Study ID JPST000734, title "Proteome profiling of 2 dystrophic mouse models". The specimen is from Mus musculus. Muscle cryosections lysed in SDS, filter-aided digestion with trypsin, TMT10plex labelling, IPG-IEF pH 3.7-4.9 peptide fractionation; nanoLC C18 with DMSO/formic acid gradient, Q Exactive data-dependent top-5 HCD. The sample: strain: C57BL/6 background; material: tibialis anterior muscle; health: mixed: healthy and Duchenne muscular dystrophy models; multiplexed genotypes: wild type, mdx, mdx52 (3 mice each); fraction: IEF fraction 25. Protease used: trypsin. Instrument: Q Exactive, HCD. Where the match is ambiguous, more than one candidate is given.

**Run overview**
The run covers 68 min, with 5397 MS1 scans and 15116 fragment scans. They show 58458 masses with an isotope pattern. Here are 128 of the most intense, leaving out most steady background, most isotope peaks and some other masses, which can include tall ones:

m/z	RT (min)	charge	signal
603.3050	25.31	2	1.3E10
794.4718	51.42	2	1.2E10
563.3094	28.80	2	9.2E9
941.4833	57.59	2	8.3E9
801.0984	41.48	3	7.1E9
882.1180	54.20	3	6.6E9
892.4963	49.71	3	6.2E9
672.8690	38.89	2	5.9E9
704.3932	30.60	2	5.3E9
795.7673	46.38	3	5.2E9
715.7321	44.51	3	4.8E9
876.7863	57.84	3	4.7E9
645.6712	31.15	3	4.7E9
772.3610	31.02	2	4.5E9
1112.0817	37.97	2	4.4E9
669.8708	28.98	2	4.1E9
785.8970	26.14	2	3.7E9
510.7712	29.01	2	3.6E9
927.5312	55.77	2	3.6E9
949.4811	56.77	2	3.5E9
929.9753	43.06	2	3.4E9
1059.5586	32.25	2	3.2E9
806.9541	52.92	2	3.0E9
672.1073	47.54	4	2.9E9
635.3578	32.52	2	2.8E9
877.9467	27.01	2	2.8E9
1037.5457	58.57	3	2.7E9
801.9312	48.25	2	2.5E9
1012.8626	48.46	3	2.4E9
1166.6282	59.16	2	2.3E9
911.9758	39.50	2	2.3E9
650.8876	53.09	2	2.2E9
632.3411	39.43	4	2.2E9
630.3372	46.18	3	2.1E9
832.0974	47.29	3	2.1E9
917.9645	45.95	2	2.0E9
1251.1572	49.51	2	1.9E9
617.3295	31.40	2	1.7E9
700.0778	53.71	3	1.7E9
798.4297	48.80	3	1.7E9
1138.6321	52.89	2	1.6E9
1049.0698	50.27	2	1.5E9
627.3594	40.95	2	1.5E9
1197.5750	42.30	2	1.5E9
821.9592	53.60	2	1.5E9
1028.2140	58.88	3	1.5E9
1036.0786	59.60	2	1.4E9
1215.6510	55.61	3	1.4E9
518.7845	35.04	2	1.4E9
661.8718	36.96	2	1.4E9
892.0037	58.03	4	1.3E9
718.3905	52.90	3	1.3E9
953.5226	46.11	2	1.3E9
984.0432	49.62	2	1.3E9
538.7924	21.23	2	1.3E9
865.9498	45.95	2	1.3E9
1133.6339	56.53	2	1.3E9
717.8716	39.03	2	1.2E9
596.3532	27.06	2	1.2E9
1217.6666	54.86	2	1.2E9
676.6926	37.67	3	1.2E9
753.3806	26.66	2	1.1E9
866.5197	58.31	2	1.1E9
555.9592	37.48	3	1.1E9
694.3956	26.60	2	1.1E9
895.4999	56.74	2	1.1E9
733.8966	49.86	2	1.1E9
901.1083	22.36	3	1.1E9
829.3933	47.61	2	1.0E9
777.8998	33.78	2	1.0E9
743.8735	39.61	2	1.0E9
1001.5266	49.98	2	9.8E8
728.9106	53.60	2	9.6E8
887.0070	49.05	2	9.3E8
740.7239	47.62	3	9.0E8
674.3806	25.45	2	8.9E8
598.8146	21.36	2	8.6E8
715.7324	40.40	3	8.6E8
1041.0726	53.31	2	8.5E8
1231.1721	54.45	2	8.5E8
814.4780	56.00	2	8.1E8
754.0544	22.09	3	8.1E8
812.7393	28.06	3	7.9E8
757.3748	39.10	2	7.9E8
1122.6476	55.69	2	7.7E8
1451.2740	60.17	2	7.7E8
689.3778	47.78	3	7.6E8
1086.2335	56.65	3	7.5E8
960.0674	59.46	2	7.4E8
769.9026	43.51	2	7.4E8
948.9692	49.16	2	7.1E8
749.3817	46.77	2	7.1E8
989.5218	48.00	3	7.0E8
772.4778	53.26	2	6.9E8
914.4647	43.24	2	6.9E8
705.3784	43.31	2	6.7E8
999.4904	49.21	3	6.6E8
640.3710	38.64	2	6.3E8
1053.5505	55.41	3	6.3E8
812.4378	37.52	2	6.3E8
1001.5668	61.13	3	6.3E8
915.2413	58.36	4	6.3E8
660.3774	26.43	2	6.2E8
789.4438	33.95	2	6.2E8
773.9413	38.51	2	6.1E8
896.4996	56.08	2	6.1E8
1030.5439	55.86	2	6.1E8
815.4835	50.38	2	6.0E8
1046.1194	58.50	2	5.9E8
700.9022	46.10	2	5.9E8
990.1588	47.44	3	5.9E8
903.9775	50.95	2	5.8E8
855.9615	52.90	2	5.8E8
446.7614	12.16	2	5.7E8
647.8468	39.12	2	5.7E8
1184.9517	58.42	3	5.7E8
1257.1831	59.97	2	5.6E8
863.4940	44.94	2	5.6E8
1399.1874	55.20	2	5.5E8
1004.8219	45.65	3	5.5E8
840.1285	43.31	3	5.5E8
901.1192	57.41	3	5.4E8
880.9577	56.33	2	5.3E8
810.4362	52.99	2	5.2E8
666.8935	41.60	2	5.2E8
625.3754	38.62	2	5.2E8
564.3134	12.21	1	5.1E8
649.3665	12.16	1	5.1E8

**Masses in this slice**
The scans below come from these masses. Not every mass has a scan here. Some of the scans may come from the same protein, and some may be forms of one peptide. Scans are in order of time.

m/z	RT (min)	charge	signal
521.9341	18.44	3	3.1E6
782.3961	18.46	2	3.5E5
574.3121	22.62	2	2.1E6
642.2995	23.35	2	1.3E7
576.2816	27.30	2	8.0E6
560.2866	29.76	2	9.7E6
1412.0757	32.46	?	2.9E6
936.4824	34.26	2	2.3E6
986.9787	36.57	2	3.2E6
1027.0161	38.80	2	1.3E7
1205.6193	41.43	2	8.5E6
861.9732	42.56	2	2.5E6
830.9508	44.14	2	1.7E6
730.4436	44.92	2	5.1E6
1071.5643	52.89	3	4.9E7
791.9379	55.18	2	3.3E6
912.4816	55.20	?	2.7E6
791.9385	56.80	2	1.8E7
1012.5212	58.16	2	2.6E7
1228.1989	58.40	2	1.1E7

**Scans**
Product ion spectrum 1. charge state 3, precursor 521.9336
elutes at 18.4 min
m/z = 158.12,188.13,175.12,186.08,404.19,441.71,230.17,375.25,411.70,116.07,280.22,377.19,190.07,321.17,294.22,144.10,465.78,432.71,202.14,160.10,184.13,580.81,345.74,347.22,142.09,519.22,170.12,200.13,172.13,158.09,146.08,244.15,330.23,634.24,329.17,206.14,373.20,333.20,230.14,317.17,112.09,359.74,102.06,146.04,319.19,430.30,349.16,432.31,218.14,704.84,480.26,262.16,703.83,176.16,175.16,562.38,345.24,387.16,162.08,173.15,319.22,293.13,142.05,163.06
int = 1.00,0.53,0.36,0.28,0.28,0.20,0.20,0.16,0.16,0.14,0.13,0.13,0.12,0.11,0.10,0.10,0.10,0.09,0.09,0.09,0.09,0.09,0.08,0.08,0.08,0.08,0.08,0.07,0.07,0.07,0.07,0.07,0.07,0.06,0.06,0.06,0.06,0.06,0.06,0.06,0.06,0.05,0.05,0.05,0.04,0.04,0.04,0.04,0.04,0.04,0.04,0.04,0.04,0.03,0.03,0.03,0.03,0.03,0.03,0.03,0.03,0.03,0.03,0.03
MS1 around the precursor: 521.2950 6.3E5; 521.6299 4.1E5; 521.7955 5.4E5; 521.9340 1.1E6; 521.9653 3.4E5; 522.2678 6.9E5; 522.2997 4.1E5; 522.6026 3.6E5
Best match: (tmt)-K(tmt)MPDDDGGDR (confidence 99%)
Protein: Titin (Ttn, A2ASS6)
Ions assigned: 175.12 [y1], 404.19 [y4], 519.22 [y5], 634.24 [y6], 294.22 [b1^2+], 359.74 [b2^2+], 465.78 [b4^2+], 580.81 [b6^2+], 158.09 [y1-NH3], 387.16 [y4-NH3], 112.09 [Imm-R-NH3], 230.17 [whole tag]

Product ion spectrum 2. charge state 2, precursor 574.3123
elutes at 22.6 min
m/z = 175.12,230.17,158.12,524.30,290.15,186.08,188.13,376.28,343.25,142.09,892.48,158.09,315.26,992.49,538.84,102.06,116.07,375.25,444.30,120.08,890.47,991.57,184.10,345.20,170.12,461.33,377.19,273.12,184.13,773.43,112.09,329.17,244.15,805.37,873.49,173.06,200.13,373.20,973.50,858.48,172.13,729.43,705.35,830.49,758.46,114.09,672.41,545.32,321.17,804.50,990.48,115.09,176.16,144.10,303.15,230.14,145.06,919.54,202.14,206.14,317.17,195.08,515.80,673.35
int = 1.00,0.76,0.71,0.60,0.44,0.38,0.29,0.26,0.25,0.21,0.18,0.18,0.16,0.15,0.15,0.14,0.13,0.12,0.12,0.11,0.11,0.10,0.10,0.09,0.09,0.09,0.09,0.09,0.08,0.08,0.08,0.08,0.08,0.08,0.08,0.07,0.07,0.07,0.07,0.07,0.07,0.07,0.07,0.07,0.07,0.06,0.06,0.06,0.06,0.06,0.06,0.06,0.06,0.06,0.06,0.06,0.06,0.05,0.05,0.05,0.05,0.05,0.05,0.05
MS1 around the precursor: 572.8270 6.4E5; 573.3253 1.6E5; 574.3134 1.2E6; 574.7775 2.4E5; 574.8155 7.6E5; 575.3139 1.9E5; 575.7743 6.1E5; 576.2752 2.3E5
Best match: (tmt)-ITK(succ)GEDR (confidence 90%)
Protein: Titin (Ttn, A2ASS6)
Ions assigned: 175.12 [y1], 290.15 [y2], 805.37 [y6], 343.25 [b1], 444.30 [b2], 672.41 [b3], 729.43 [b4], 858.48 [b5], 973.50 [b6], 158.09 [y1-NH3], 273.12 [y2-NH3], 315.26 [a1], 830.49 [a5], 102.06 [Imm-E], 112.09 [Imm-R-NH3], 230.17 [whole tag]

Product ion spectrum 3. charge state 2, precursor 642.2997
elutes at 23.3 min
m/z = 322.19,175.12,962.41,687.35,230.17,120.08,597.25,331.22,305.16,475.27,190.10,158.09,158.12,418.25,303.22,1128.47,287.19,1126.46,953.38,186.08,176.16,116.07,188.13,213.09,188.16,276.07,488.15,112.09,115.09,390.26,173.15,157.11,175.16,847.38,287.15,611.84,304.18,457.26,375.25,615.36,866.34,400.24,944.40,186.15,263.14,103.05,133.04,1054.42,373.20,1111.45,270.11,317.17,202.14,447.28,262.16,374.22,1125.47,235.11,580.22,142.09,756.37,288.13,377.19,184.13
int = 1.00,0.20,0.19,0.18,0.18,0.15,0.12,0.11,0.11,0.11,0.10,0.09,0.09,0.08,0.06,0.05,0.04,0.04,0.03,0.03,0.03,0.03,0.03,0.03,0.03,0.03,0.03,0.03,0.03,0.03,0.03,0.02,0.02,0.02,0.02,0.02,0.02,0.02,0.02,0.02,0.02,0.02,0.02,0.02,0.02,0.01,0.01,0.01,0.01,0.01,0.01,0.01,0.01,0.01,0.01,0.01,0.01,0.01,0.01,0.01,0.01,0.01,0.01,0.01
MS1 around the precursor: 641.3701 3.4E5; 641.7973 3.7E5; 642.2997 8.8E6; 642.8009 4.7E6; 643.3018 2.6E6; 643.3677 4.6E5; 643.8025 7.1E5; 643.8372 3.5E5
Best match: (tmt)-TSGPDC(cam)N(deam)FR (confidence 99%)
Protein: Titin (Ttn, A2ASS6)
Ions assigned: 175.12 [y1], 322.19 [y2], 597.25 [y4], 866.34 [y7], 953.38 [y8], 331.22 [b1], 418.25 [b2], 475.27 [b3], 687.35 [b5], 847.38 [b6], 962.41 [b7], 157.11 [y1-H2O], 158.09 [y1-NH3], 304.18 [y2-H2O], 305.16 [y2-NH3], 580.22 [y4-NH3], 400.24 [b2-H2O], 457.26 [b3-H2O], 944.40 [b7-H2O], 303.22 [a1], 390.26 [a2], 447.28 [a3], 213.09 [internal PD], 270.11 [internal GPD], 276.07 [internal DC(cam)], 488.15 [internal PDC(cam)N(deam)], 112.09 [Imm-R-NH3], 120.08 [Imm-F], 133.04 [Imm-C(cam)], 230.17 [whole tag]

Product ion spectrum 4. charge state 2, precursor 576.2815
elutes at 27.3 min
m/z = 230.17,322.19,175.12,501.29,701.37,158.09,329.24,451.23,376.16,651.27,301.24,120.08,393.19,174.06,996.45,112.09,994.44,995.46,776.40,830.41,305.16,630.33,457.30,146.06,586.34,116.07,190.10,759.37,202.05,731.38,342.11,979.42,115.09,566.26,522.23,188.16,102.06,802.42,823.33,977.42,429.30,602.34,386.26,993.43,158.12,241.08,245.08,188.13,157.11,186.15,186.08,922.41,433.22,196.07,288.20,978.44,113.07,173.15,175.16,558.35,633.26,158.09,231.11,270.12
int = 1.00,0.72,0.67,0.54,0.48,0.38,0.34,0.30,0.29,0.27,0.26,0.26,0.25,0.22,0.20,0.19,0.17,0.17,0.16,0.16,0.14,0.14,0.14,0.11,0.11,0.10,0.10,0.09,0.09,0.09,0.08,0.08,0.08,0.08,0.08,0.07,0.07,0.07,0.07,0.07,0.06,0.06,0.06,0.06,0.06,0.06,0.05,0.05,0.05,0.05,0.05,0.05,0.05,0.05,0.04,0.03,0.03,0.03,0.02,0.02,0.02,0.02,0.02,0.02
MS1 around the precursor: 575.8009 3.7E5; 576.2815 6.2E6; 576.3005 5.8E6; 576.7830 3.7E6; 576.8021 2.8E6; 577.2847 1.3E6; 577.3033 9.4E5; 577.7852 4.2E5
Best match: (tmt)-VGDEEW(diox)R (confidence 90%)
Protein: Titin (Ttn, A2ASS6)
Ions assigned: 175.12 [y1], 393.19 [y2], 522.23 [y3], 651.27 [y4], 823.33 [y6], 329.24 [b1], 386.26 [b2], 501.29 [b3], 630.33 [b4], 759.37 [b5], 157.11 [y1-H2O], 158.09 [y1-NH3], 376.16 [y2-NH3], 633.26 [y4-H2O], 301.24 [a1], 602.34 [a4], 731.38 [a5], 102.06 [Imm-E], 112.09 [Imm-R-NH3], 230.17 [whole tag]

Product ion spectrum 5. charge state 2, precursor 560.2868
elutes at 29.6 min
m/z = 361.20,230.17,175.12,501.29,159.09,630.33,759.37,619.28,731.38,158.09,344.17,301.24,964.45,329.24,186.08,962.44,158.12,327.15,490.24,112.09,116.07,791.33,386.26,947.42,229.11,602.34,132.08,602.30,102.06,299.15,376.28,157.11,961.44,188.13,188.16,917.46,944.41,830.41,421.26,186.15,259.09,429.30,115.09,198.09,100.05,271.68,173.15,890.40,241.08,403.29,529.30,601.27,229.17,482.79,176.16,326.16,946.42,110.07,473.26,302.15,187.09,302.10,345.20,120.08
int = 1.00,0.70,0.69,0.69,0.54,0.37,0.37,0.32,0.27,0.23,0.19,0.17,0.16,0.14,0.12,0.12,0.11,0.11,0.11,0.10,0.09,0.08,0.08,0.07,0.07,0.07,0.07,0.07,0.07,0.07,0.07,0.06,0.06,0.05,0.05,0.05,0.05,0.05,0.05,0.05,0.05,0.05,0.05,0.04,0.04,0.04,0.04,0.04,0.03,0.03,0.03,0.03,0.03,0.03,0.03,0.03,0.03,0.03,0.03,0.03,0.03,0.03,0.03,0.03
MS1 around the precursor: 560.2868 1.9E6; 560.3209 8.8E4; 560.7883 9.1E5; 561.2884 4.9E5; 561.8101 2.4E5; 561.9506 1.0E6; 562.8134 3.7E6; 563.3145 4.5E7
Against scan 4, the neutral mass is about 31.99 Da lighter. Shared peaks include scan 4's b1, b2, b3, b4, b5 and y1. Moved by the same mass: scan 4's y2 to 361.20, y3 to 490.24, y4 to 619.28, y6 to 791.33.
Best match: (tmt)-VGDEEWR (confidence 99%)
Protein: Titin (Ttn, A2ASS6)
Ions assigned: 175.12 [y1], 361.20 [y2], 490.24 [y3], 619.28 [y4], 791.33 [y6], 329.24 [b1], 386.26 [b2], 501.29 [b3], 630.33 [b4], 759.37 [b5], 157.11 [y1-H2O], 158.09 [y1-NH3], 344.17 [y2-NH3], 601.27 [y4-H2O], 301.24 [a1], 602.34 [a4], 731.38 [a5], 241.08 [internal EE-H2O], 259.09 [internal EE], 302.10 [internal GDE], 102.06 [Imm-E], 112.09 [Imm-R-NH3], 159.09 [Imm-W], 230.17 [whole tag]

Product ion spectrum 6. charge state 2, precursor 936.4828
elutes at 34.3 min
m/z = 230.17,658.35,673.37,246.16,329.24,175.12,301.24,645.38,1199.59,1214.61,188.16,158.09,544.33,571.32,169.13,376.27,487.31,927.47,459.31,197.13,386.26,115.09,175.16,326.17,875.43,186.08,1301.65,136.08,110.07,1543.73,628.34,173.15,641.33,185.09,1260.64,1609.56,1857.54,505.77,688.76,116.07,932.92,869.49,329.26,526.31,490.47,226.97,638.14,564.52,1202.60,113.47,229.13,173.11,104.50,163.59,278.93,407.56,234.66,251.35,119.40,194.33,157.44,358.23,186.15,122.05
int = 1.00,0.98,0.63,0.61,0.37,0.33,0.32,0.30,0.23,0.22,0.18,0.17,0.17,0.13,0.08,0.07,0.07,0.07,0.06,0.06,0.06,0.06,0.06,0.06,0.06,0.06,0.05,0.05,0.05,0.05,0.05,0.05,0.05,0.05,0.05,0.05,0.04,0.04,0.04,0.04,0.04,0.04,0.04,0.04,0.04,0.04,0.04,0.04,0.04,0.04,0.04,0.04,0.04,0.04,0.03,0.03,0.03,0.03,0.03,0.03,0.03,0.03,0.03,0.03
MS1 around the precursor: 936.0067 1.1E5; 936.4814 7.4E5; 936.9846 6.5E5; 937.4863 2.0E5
Best match: (tmt)-VGTGEPVETDSPVEAR (confidence 99%)
Protein: Titin (Ttn, A2ASS6)
Ions assigned: 175.12 [y1], 246.16 [y2], 571.32 [y5], 658.35 [y6], 1199.59 [y11], 1543.73 [y15], 329.24 [b1], 386.26 [b2], 487.31 [b3], 544.33 [b4], 673.37 [b5], 869.49 [b7], 1214.61 [b10], 1301.65 [b11], 158.09 [y1-NH3], 229.13 [y2-NH3], 526.31 [b4-H2O], 301.24 [a1], 459.31 [a3], 645.38 [a5], 927.47 [precursor-H2O^2+], 169.13 [internal PV-CO], 185.09 [internal SP], 197.13 [internal PV], 326.17 [internal EPV], 230.17 [whole tag]

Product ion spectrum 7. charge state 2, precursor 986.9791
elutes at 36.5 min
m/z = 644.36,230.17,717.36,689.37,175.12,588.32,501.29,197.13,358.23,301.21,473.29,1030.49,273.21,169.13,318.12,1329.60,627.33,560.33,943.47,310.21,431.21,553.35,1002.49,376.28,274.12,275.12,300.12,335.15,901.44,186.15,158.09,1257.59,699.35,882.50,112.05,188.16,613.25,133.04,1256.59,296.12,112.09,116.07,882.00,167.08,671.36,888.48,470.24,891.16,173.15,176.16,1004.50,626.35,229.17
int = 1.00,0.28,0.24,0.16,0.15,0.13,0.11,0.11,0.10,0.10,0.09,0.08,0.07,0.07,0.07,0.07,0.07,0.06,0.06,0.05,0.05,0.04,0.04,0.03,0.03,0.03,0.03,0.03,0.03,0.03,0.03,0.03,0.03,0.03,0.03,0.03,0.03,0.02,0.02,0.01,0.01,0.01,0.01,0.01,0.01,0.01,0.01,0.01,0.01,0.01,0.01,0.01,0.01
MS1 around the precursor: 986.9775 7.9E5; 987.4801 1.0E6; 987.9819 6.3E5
Best match: (tmt)-AGE(me)SEPSEPSDPVLC(cam)R (confidence 90%)
Protein: Titin (Ttn, A2ASS6)
Ions assigned: 175.12 [y1], 335.15 [y2], 644.36 [y5], 943.47 [y8], 1256.59 [y11], 301.21 [b1], 358.23 [b2], 501.29 [b3], 588.32 [b4], 717.36 [b5], 901.44 [b7], 1030.49 [b8], 1329.60 [b11], 158.09 [y1-NH3], 318.12 [y2-NH3], 431.21 [y3-NH3], 627.33 [y5-NH3], 699.35 [b5-H2O], 273.21 [a1], 473.29 [a3], 560.33 [a4], 689.37 [a5], 1002.49 [a8], 169.13 [internal PV-CO], 197.13 [internal PV], 274.12 [internal LC(cam)], 300.12 [internal PSD], 310.21 [internal PVL], 470.24 [internal PVLC(cam)], 613.25 [internal PSEPSD], 112.09 [Imm-R-NH3], 133.04 [Imm-C(cam)], 230.17 [whole tag]

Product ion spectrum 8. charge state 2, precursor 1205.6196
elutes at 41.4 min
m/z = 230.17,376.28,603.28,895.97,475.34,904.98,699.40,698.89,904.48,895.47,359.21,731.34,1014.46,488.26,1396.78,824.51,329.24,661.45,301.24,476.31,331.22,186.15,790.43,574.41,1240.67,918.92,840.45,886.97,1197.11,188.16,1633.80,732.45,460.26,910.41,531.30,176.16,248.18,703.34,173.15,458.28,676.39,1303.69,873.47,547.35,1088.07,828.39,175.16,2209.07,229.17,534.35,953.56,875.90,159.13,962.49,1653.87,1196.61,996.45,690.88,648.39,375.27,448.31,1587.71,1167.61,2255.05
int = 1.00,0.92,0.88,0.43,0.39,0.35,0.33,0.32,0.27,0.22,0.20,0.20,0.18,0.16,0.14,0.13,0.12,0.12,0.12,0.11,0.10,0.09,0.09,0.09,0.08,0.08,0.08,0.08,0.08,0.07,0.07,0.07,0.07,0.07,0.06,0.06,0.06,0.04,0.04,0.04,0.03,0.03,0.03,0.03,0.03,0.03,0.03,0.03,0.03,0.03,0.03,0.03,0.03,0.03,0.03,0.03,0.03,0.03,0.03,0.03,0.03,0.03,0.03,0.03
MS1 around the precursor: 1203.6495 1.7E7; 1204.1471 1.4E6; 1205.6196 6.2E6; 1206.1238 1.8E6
Best match: (tmt)-EEDQPADRWTEYSVVK(tmt) (confidence 99%)
Protein: Titin (Ttn, A2ASS6)
Ions assigned: 376.28 [y1], 475.34 [y2], 574.41 [y3], 661.45 [y4], 824.51 [y5], 953.56 [y6], 1240.67 [y8], 1396.78 [y9], 698.89 [y9^2+], 840.45 [y12^2+], 904.48 [y13^2+], 359.21 [b1], 488.26 [b2], 603.28 [b3], 731.34 [b4], 828.39 [b5], 1014.46 [b7], 918.92 [b13^2+], 895.47 [y13-H2O^2+], 895.97 [y13-NH3^2+], 996.45 [b7-H2O], 910.41 [b13-NH3^2+], 331.22 [a1], 460.26 [a2], 703.34 [a4], 1196.61 [precursor-H2O^2+], 1197.11 [precursor-NH3^2+], 230.17 [whole tag], 699.40 [y9^2+ isotope], 904.98 [y13^2+ isotope]

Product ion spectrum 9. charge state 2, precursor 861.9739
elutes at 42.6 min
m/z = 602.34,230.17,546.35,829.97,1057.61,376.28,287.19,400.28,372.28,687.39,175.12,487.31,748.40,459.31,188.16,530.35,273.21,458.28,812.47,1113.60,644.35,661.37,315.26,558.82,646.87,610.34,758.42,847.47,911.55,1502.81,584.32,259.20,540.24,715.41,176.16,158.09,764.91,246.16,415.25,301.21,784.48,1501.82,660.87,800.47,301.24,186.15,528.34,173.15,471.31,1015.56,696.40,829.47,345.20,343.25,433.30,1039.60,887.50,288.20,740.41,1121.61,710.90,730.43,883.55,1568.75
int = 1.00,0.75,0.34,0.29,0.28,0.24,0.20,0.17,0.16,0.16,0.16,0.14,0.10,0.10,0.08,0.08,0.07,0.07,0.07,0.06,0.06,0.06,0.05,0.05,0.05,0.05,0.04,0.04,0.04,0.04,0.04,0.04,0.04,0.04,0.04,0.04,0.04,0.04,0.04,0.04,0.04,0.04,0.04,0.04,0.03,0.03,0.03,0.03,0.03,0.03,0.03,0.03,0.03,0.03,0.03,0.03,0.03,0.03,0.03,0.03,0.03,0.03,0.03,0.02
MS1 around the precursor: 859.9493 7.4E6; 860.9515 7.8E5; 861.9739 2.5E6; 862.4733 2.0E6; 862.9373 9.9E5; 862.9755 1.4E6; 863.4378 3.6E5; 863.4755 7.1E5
Best match: (tmt)-GISDPLVSDSM(ox)K(tmt) (confidence 99%)
Protein: Titin (Ttn, A2ASS6)
Ions assigned: 376.28 [y1], 610.34 [y3], 1121.61 [y8], 287.19 [b1], 400.28 [b2], 487.31 [b3], 602.34 [b4], 812.47 [b6], 911.55 [b7], 1113.60 [b9], 546.35 [y3-CH4SO], 661.37 [y4-CH4SO], 748.40 [y5-CH4SO], 847.47 [y6-CH4SO], 1057.61 [y8-CH4SO], 584.32 [b4-H2O], 259.20 [a1], 372.28 [a2], 459.31 [a3], 784.48 [a6], 883.55 [a7], 829.97 [precursor-CH4SO^2+], 230.17 [whole tag]

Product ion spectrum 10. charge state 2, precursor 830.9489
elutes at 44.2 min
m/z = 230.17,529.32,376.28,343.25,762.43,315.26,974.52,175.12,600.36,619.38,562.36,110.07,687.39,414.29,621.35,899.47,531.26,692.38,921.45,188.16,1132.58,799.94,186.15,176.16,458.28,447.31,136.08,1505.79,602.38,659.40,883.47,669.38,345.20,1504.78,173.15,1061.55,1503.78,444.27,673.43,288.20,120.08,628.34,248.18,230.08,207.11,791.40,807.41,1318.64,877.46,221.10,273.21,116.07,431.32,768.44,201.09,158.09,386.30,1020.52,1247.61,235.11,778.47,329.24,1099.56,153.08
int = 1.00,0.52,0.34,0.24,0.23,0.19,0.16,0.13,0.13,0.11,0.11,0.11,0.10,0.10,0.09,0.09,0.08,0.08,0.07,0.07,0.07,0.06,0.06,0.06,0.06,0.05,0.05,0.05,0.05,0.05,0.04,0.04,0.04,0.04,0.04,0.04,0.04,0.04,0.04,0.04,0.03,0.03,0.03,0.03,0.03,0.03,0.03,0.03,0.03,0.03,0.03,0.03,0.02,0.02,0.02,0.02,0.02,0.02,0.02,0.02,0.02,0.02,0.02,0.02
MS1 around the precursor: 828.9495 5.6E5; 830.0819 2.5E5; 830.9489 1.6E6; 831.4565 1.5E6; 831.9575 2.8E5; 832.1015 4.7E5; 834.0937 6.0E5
Best match: (tmt)-IADASPDE(me)GWK(tmt) (confidence 90%)
Protein: Titin (Ttn, A2ASS6)
Ions assigned: 376.28 [y1], 562.36 [y2], 619.38 [y3], 762.43 [y4], 877.46 [y5], 974.52 [y6], 1061.55 [y7], 1132.58 [y8], 1247.61 [y9], 1318.64 [y10], 343.25 [b1], 414.29 [b2], 529.32 [b3], 600.36 [b4], 687.39 [b5], 899.47 [b7], 669.38 [b5-H2O], 315.26 [a1], 386.30 [a2], 659.40 [a5], 201.09 [internal E(me)G], 230.17 [whole tag]

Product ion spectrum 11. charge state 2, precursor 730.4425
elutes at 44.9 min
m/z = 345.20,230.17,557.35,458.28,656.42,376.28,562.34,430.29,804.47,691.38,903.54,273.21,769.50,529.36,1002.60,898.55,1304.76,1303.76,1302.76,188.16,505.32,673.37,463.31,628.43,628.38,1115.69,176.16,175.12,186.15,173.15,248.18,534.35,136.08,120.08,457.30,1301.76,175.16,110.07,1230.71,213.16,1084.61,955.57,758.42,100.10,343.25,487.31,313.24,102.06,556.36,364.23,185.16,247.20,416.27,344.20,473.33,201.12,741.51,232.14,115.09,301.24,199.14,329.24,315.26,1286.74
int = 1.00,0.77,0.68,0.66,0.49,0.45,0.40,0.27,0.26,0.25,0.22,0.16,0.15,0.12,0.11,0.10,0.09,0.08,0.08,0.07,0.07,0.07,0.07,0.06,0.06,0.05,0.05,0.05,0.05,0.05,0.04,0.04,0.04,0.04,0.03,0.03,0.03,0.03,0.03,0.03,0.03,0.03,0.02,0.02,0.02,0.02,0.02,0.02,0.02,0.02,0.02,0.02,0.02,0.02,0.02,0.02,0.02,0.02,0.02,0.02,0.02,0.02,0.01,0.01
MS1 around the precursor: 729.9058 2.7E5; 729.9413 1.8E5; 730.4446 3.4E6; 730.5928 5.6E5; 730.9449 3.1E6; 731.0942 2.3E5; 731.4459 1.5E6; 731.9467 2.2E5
Best match: (tmt)-DIVVIEGEK(tmt) (confidence 99%)
Protein: Titin (Ttn, A2ASS6)
Ions assigned: 376.28 [y1], 505.32 [y2], 562.34 [y3], 691.38 [y4], 804.47 [y5], 903.54 [y6], 1002.60 [y7], 1115.69 [y8], 345.20 [b1], 458.28 [b2], 557.35 [b3], 656.42 [b4], 769.50 [b5], 898.55 [b6], 955.57 [b7], 1084.61 [b8], 487.31 [y2-H2O], 673.37 [y4-H2O], 430.29 [a2], 529.36 [a3], 628.43 [a4], 741.51 [a5], 185.16 [internal IV-CO], 199.14 [internal VV], 213.16 [internal IV], 102.06 [Imm-E], 230.17 [whole tag]

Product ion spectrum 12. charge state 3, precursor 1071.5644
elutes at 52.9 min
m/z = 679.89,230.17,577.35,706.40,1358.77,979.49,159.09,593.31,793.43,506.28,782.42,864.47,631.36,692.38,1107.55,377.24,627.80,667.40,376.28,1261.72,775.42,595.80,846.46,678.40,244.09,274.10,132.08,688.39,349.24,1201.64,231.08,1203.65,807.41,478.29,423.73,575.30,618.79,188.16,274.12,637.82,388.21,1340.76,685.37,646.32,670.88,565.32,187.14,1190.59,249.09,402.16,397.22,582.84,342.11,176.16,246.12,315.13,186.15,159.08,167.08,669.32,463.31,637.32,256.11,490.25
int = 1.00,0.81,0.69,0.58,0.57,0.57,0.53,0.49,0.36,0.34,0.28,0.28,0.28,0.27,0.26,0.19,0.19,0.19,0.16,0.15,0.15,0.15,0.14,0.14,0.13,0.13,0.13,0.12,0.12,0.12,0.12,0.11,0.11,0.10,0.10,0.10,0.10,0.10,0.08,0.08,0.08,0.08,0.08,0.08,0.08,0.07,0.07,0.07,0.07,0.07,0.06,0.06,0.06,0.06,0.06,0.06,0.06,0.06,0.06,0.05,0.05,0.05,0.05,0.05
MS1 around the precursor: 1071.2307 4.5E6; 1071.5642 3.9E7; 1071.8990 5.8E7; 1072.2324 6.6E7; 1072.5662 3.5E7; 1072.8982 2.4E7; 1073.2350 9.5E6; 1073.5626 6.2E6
Best match: (tmt)-FESISADQM(ox)TLSWLPPK(tmt)DDGGSK(tmt) (confidence 99%)
Protein: Titin (Ttn, A2ASS6)
Ions assigned: 376.28 [y1], 463.31 [y2], 577.35 [y4], 692.38 [y5], 807.41 [y6], 582.84 [y7^2+], 1261.72 [y8], 631.36 [y8^2+], 1358.77 [y9], 679.89 [y9^2+], 377.24 [b1], 506.28 [b2], 593.31 [b3], 706.40 [b4], 793.43 [b5], 864.47 [b6], 979.49 [b7], 1107.55 [b8], 1203.65 [b17^2+], 1340.76 [y9-H2O], 670.88 [y9-H2O^2+], 575.30 [b3-H2O], 688.39 [b4-H2O], 775.42 [b5-H2O], 846.46 [b6-H2O], 1190.59 [b9-CH4SO], 349.24 [a1], 478.29 [a2], 565.32 [a3], 678.40 [a4], 159.08 [internal SA], 231.08 [internal M(ox)T-H2O], 244.09 [internal DQ], 246.12 [internal SW-CO], 249.09 [internal M(ox)T], 256.11 [internal SW-H2O], 274.10 [internal SAD], 274.12 [internal SW], 315.13 [internal ADQ], 402.16 [internal SADQ], 667.40 [internal PPK(tmt)D], 685.37 [internal PK(tmt)DD], 782.42 [internal PPK(tmt)DD], 159.09 [Imm-W], 230.17 [whole tag]

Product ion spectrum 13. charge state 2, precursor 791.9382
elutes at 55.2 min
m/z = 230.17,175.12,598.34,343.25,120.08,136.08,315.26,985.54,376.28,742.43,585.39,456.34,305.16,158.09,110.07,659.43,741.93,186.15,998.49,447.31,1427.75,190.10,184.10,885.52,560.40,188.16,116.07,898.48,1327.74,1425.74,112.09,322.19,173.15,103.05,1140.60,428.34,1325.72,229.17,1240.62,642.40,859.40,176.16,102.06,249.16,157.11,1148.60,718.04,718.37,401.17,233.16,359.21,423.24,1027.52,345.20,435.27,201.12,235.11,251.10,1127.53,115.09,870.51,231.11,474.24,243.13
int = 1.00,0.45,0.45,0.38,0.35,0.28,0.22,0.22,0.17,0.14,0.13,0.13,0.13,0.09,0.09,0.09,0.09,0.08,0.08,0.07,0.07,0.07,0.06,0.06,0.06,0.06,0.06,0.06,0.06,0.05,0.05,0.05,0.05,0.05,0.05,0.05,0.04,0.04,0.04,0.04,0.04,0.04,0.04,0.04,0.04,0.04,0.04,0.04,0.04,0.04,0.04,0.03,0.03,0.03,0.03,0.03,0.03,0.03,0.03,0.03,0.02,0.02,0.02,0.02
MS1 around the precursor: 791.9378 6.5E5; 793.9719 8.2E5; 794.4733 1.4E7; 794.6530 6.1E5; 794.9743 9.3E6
Best match: (tmt)-LLEGK(succ)DYIFR (confidence 90%)
Protein: Titin (Ttn, A2ASS6)
Ions assigned: 175.12 [y1], 322.19 [y2], 435.27 [y3], 598.34 [y4], 998.49 [y7], 1127.53 [y8], 1240.62 [y9], 343.25 [b1], 456.34 [b2], 585.39 [b3], 642.40 [b4], 870.51 [b5], 985.54 [b6], 1148.60 [b7], 157.11 [y1-H2O], 158.09 [y1-NH3], 305.16 [y2-NH3], 315.26 [a1], 428.34 [a2], 243.13 [internal LE], 401.17 [internal GK(succ)D], 102.06 [Imm-E], 112.09 [Imm-R-NH3], 120.08 [Imm-F], 136.08 [Imm-Y], 230.17 [whole tag]

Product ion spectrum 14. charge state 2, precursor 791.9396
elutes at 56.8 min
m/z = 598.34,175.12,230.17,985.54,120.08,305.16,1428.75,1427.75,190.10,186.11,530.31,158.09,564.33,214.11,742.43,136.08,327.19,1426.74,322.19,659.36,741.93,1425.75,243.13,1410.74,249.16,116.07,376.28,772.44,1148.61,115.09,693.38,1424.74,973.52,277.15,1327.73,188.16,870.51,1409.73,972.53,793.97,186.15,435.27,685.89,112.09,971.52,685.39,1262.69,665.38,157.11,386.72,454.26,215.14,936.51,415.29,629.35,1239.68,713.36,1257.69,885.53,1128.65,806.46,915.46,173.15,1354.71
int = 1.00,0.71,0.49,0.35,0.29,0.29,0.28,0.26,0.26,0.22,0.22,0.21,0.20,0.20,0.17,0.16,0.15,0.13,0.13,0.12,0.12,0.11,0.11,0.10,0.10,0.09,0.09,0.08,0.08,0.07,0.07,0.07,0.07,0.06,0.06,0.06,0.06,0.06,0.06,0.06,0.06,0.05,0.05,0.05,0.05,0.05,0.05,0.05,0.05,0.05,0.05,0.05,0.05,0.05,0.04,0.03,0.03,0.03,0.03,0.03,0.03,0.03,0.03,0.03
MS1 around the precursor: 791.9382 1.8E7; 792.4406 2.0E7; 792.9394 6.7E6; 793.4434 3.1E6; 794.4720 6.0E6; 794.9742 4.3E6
Best match: no confident match

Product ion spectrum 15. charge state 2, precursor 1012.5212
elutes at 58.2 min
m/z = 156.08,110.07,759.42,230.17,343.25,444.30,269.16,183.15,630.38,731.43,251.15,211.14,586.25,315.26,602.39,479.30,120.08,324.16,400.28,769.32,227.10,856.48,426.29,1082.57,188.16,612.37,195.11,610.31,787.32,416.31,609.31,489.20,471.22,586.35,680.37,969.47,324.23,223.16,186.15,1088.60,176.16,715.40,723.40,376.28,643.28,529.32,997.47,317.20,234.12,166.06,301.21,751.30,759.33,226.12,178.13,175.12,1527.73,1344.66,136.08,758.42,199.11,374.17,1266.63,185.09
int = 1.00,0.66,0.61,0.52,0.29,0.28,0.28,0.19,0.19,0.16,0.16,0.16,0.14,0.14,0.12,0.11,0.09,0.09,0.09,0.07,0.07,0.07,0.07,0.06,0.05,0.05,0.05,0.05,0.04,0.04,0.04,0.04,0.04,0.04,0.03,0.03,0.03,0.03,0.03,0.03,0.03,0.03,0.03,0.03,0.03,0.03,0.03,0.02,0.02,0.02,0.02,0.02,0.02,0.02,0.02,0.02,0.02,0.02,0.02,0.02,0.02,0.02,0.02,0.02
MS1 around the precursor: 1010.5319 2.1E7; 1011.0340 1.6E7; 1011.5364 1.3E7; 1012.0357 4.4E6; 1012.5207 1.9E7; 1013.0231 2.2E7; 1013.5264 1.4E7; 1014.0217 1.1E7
Best match: (tmt)-LTWEPPEFDGGSPILH (confidence 99%)
Protein: Titin (Ttn, A2ASS6)
Ions assigned: 156.08 [y1], 269.16 [y2], 479.30 [y4], 680.37 [y7], 343.25 [b1], 444.30 [b2], 630.38 [b3], 759.42 [b4], 856.48 [b5], 1082.57 [b7], 1344.66 [b9], 251.15 [y2-H2O], 426.29 [b2-H2O], 612.37 [b3-H2O], 1527.73 [b12-H2O], 315.26 [a1], 416.31 [a2], 602.39 [a3], 731.43 [a4], 183.15 [internal PI-CO], 185.09 [internal SP], 195.11 [internal PP], 199.11 [internal EP-CO], 211.14 [internal PI], 227.10 [internal EP], 324.16 [internal EPP], 324.23 [internal PIL], 374.17 [internal PEF], 471.22 [internal PPEF], 489.20 [internal PEFD], 586.25 [internal PPEFD], 643.28 [internal PPEFDG], 110.07 [Imm-H], 120.08 [Imm-F], 230.17 [whole tag]

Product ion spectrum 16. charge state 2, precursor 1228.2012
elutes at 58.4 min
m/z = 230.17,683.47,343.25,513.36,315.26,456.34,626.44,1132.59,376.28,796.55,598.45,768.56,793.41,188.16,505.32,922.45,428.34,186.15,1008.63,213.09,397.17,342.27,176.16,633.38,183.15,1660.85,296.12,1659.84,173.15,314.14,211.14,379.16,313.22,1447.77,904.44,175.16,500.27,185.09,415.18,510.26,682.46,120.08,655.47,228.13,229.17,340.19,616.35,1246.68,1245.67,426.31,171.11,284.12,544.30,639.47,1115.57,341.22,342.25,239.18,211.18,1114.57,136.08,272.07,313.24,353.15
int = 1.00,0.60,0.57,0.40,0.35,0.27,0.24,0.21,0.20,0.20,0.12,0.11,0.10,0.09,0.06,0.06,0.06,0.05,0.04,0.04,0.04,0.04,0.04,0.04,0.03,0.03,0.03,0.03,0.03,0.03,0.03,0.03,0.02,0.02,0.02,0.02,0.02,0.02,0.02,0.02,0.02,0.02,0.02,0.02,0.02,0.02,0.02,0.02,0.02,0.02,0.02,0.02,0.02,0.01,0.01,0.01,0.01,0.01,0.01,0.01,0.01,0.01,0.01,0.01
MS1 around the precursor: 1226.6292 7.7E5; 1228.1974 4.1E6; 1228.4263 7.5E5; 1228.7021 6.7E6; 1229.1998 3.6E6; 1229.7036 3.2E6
Best match: (tmt)-IIGLGLPDTTIPIEC(cam)QEK(tmt) (confidence 99%)
Protein: Titin (Ttn, A2ASS6)
Ions assigned: 376.28 [y1], 505.32 [y2], 633.38 [y3], 793.41 [y4], 922.45 [y5], 1132.59 [y7], 1245.67 [y8], 1447.77 [y10], 1659.84 [y12], 343.25 [b1], 456.34 [b2], 513.36 [b3], 626.44 [b4], 683.47 [b5], 796.55 [b6], 1008.63 [b8], 616.35 [y3-NH3], 904.44 [y5-H2O], 1114.57 [y7-H2O], 1115.57 [y7-NH3], 315.26 [a1], 428.34 [a2], 598.45 [a4], 655.47 [a5], 768.56 [a6], 171.11 [internal IG], 183.15 [internal LP-CO], 185.09 [internal PD-CO], 211.14 [internal LP], 213.09 [internal PD], 228.13 [internal GLG], 296.12 [internal PDT-H2O], 314.14 [internal PDT], 340.19 [internal PIE], 341.22 [internal IGLG], 415.18 [internal PDTT], 230.17 [whole tag], 1246.68 [y8 isotope], 1660.85 [y12 isotope]

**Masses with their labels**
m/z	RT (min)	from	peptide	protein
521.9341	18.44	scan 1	(tmt)-K(tmt)MPDDDGGDR	Ttn
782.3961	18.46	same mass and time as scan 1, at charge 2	(tmt)-K(tmt)MPDDDGGDR	Ttn
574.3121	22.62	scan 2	(tmt)-ITK(succ)GEDR	Ttn
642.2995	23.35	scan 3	(tmt)-TSGPDC(cam)N(deam)FR	Ttn
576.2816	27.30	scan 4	(tmt)-VGDEEW(diox)R	Ttn
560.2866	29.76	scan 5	(tmt)-VGDEEWR	Ttn
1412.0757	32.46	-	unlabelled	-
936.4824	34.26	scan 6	(tmt)-VGTGEPVETDSPVEAR	Ttn
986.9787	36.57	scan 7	(tmt)-AGE(me)SEPSEPSDPVLC(cam)R	Ttn
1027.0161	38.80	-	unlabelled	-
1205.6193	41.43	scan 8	(tmt)-EEDQPADRWTEYSVVK(tmt)	Ttn
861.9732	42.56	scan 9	(tmt)-GISDPLVSDSM(ox)K(tmt)	Ttn
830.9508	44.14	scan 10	(tmt)-IADASPDE(me)GWK(tmt)	Ttn
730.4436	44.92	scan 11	(tmt)-DIVVIEGEK(tmt)	Ttn
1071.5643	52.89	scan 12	(tmt)-FESISADQM(ox)TLSWLPPK(tmt)DDGGSK(tmt)	Ttn
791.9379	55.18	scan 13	(tmt)-LLEGK(succ)DYIFR	Ttn
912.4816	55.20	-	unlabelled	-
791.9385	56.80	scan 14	unlabelled	-
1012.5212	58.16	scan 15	(tmt)-LTWEPPEFDGGSPILH	Ttn
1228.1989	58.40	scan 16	(tmt)-IIGLGLPDTTIPIEC(cam)QEK(tmt)	Ttn

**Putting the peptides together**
- Scans 1, 2, 3, 4, 5, 6, 7, 8, 9, 10, 11, 12, 13, 15 and 16: 14 peptides of Titin (Ttn, A2ASS6). These scans cover residues 14959-14974, 15852-15867, 16025-16033, 16184-16192, 16287-16302, 16408-16414, 17722-17731, 18015-18037, 18765-18774, 18782-18793, 18943-18949, 19276-19293, 20328-20338 and 20628-20643 of its 35213 residues.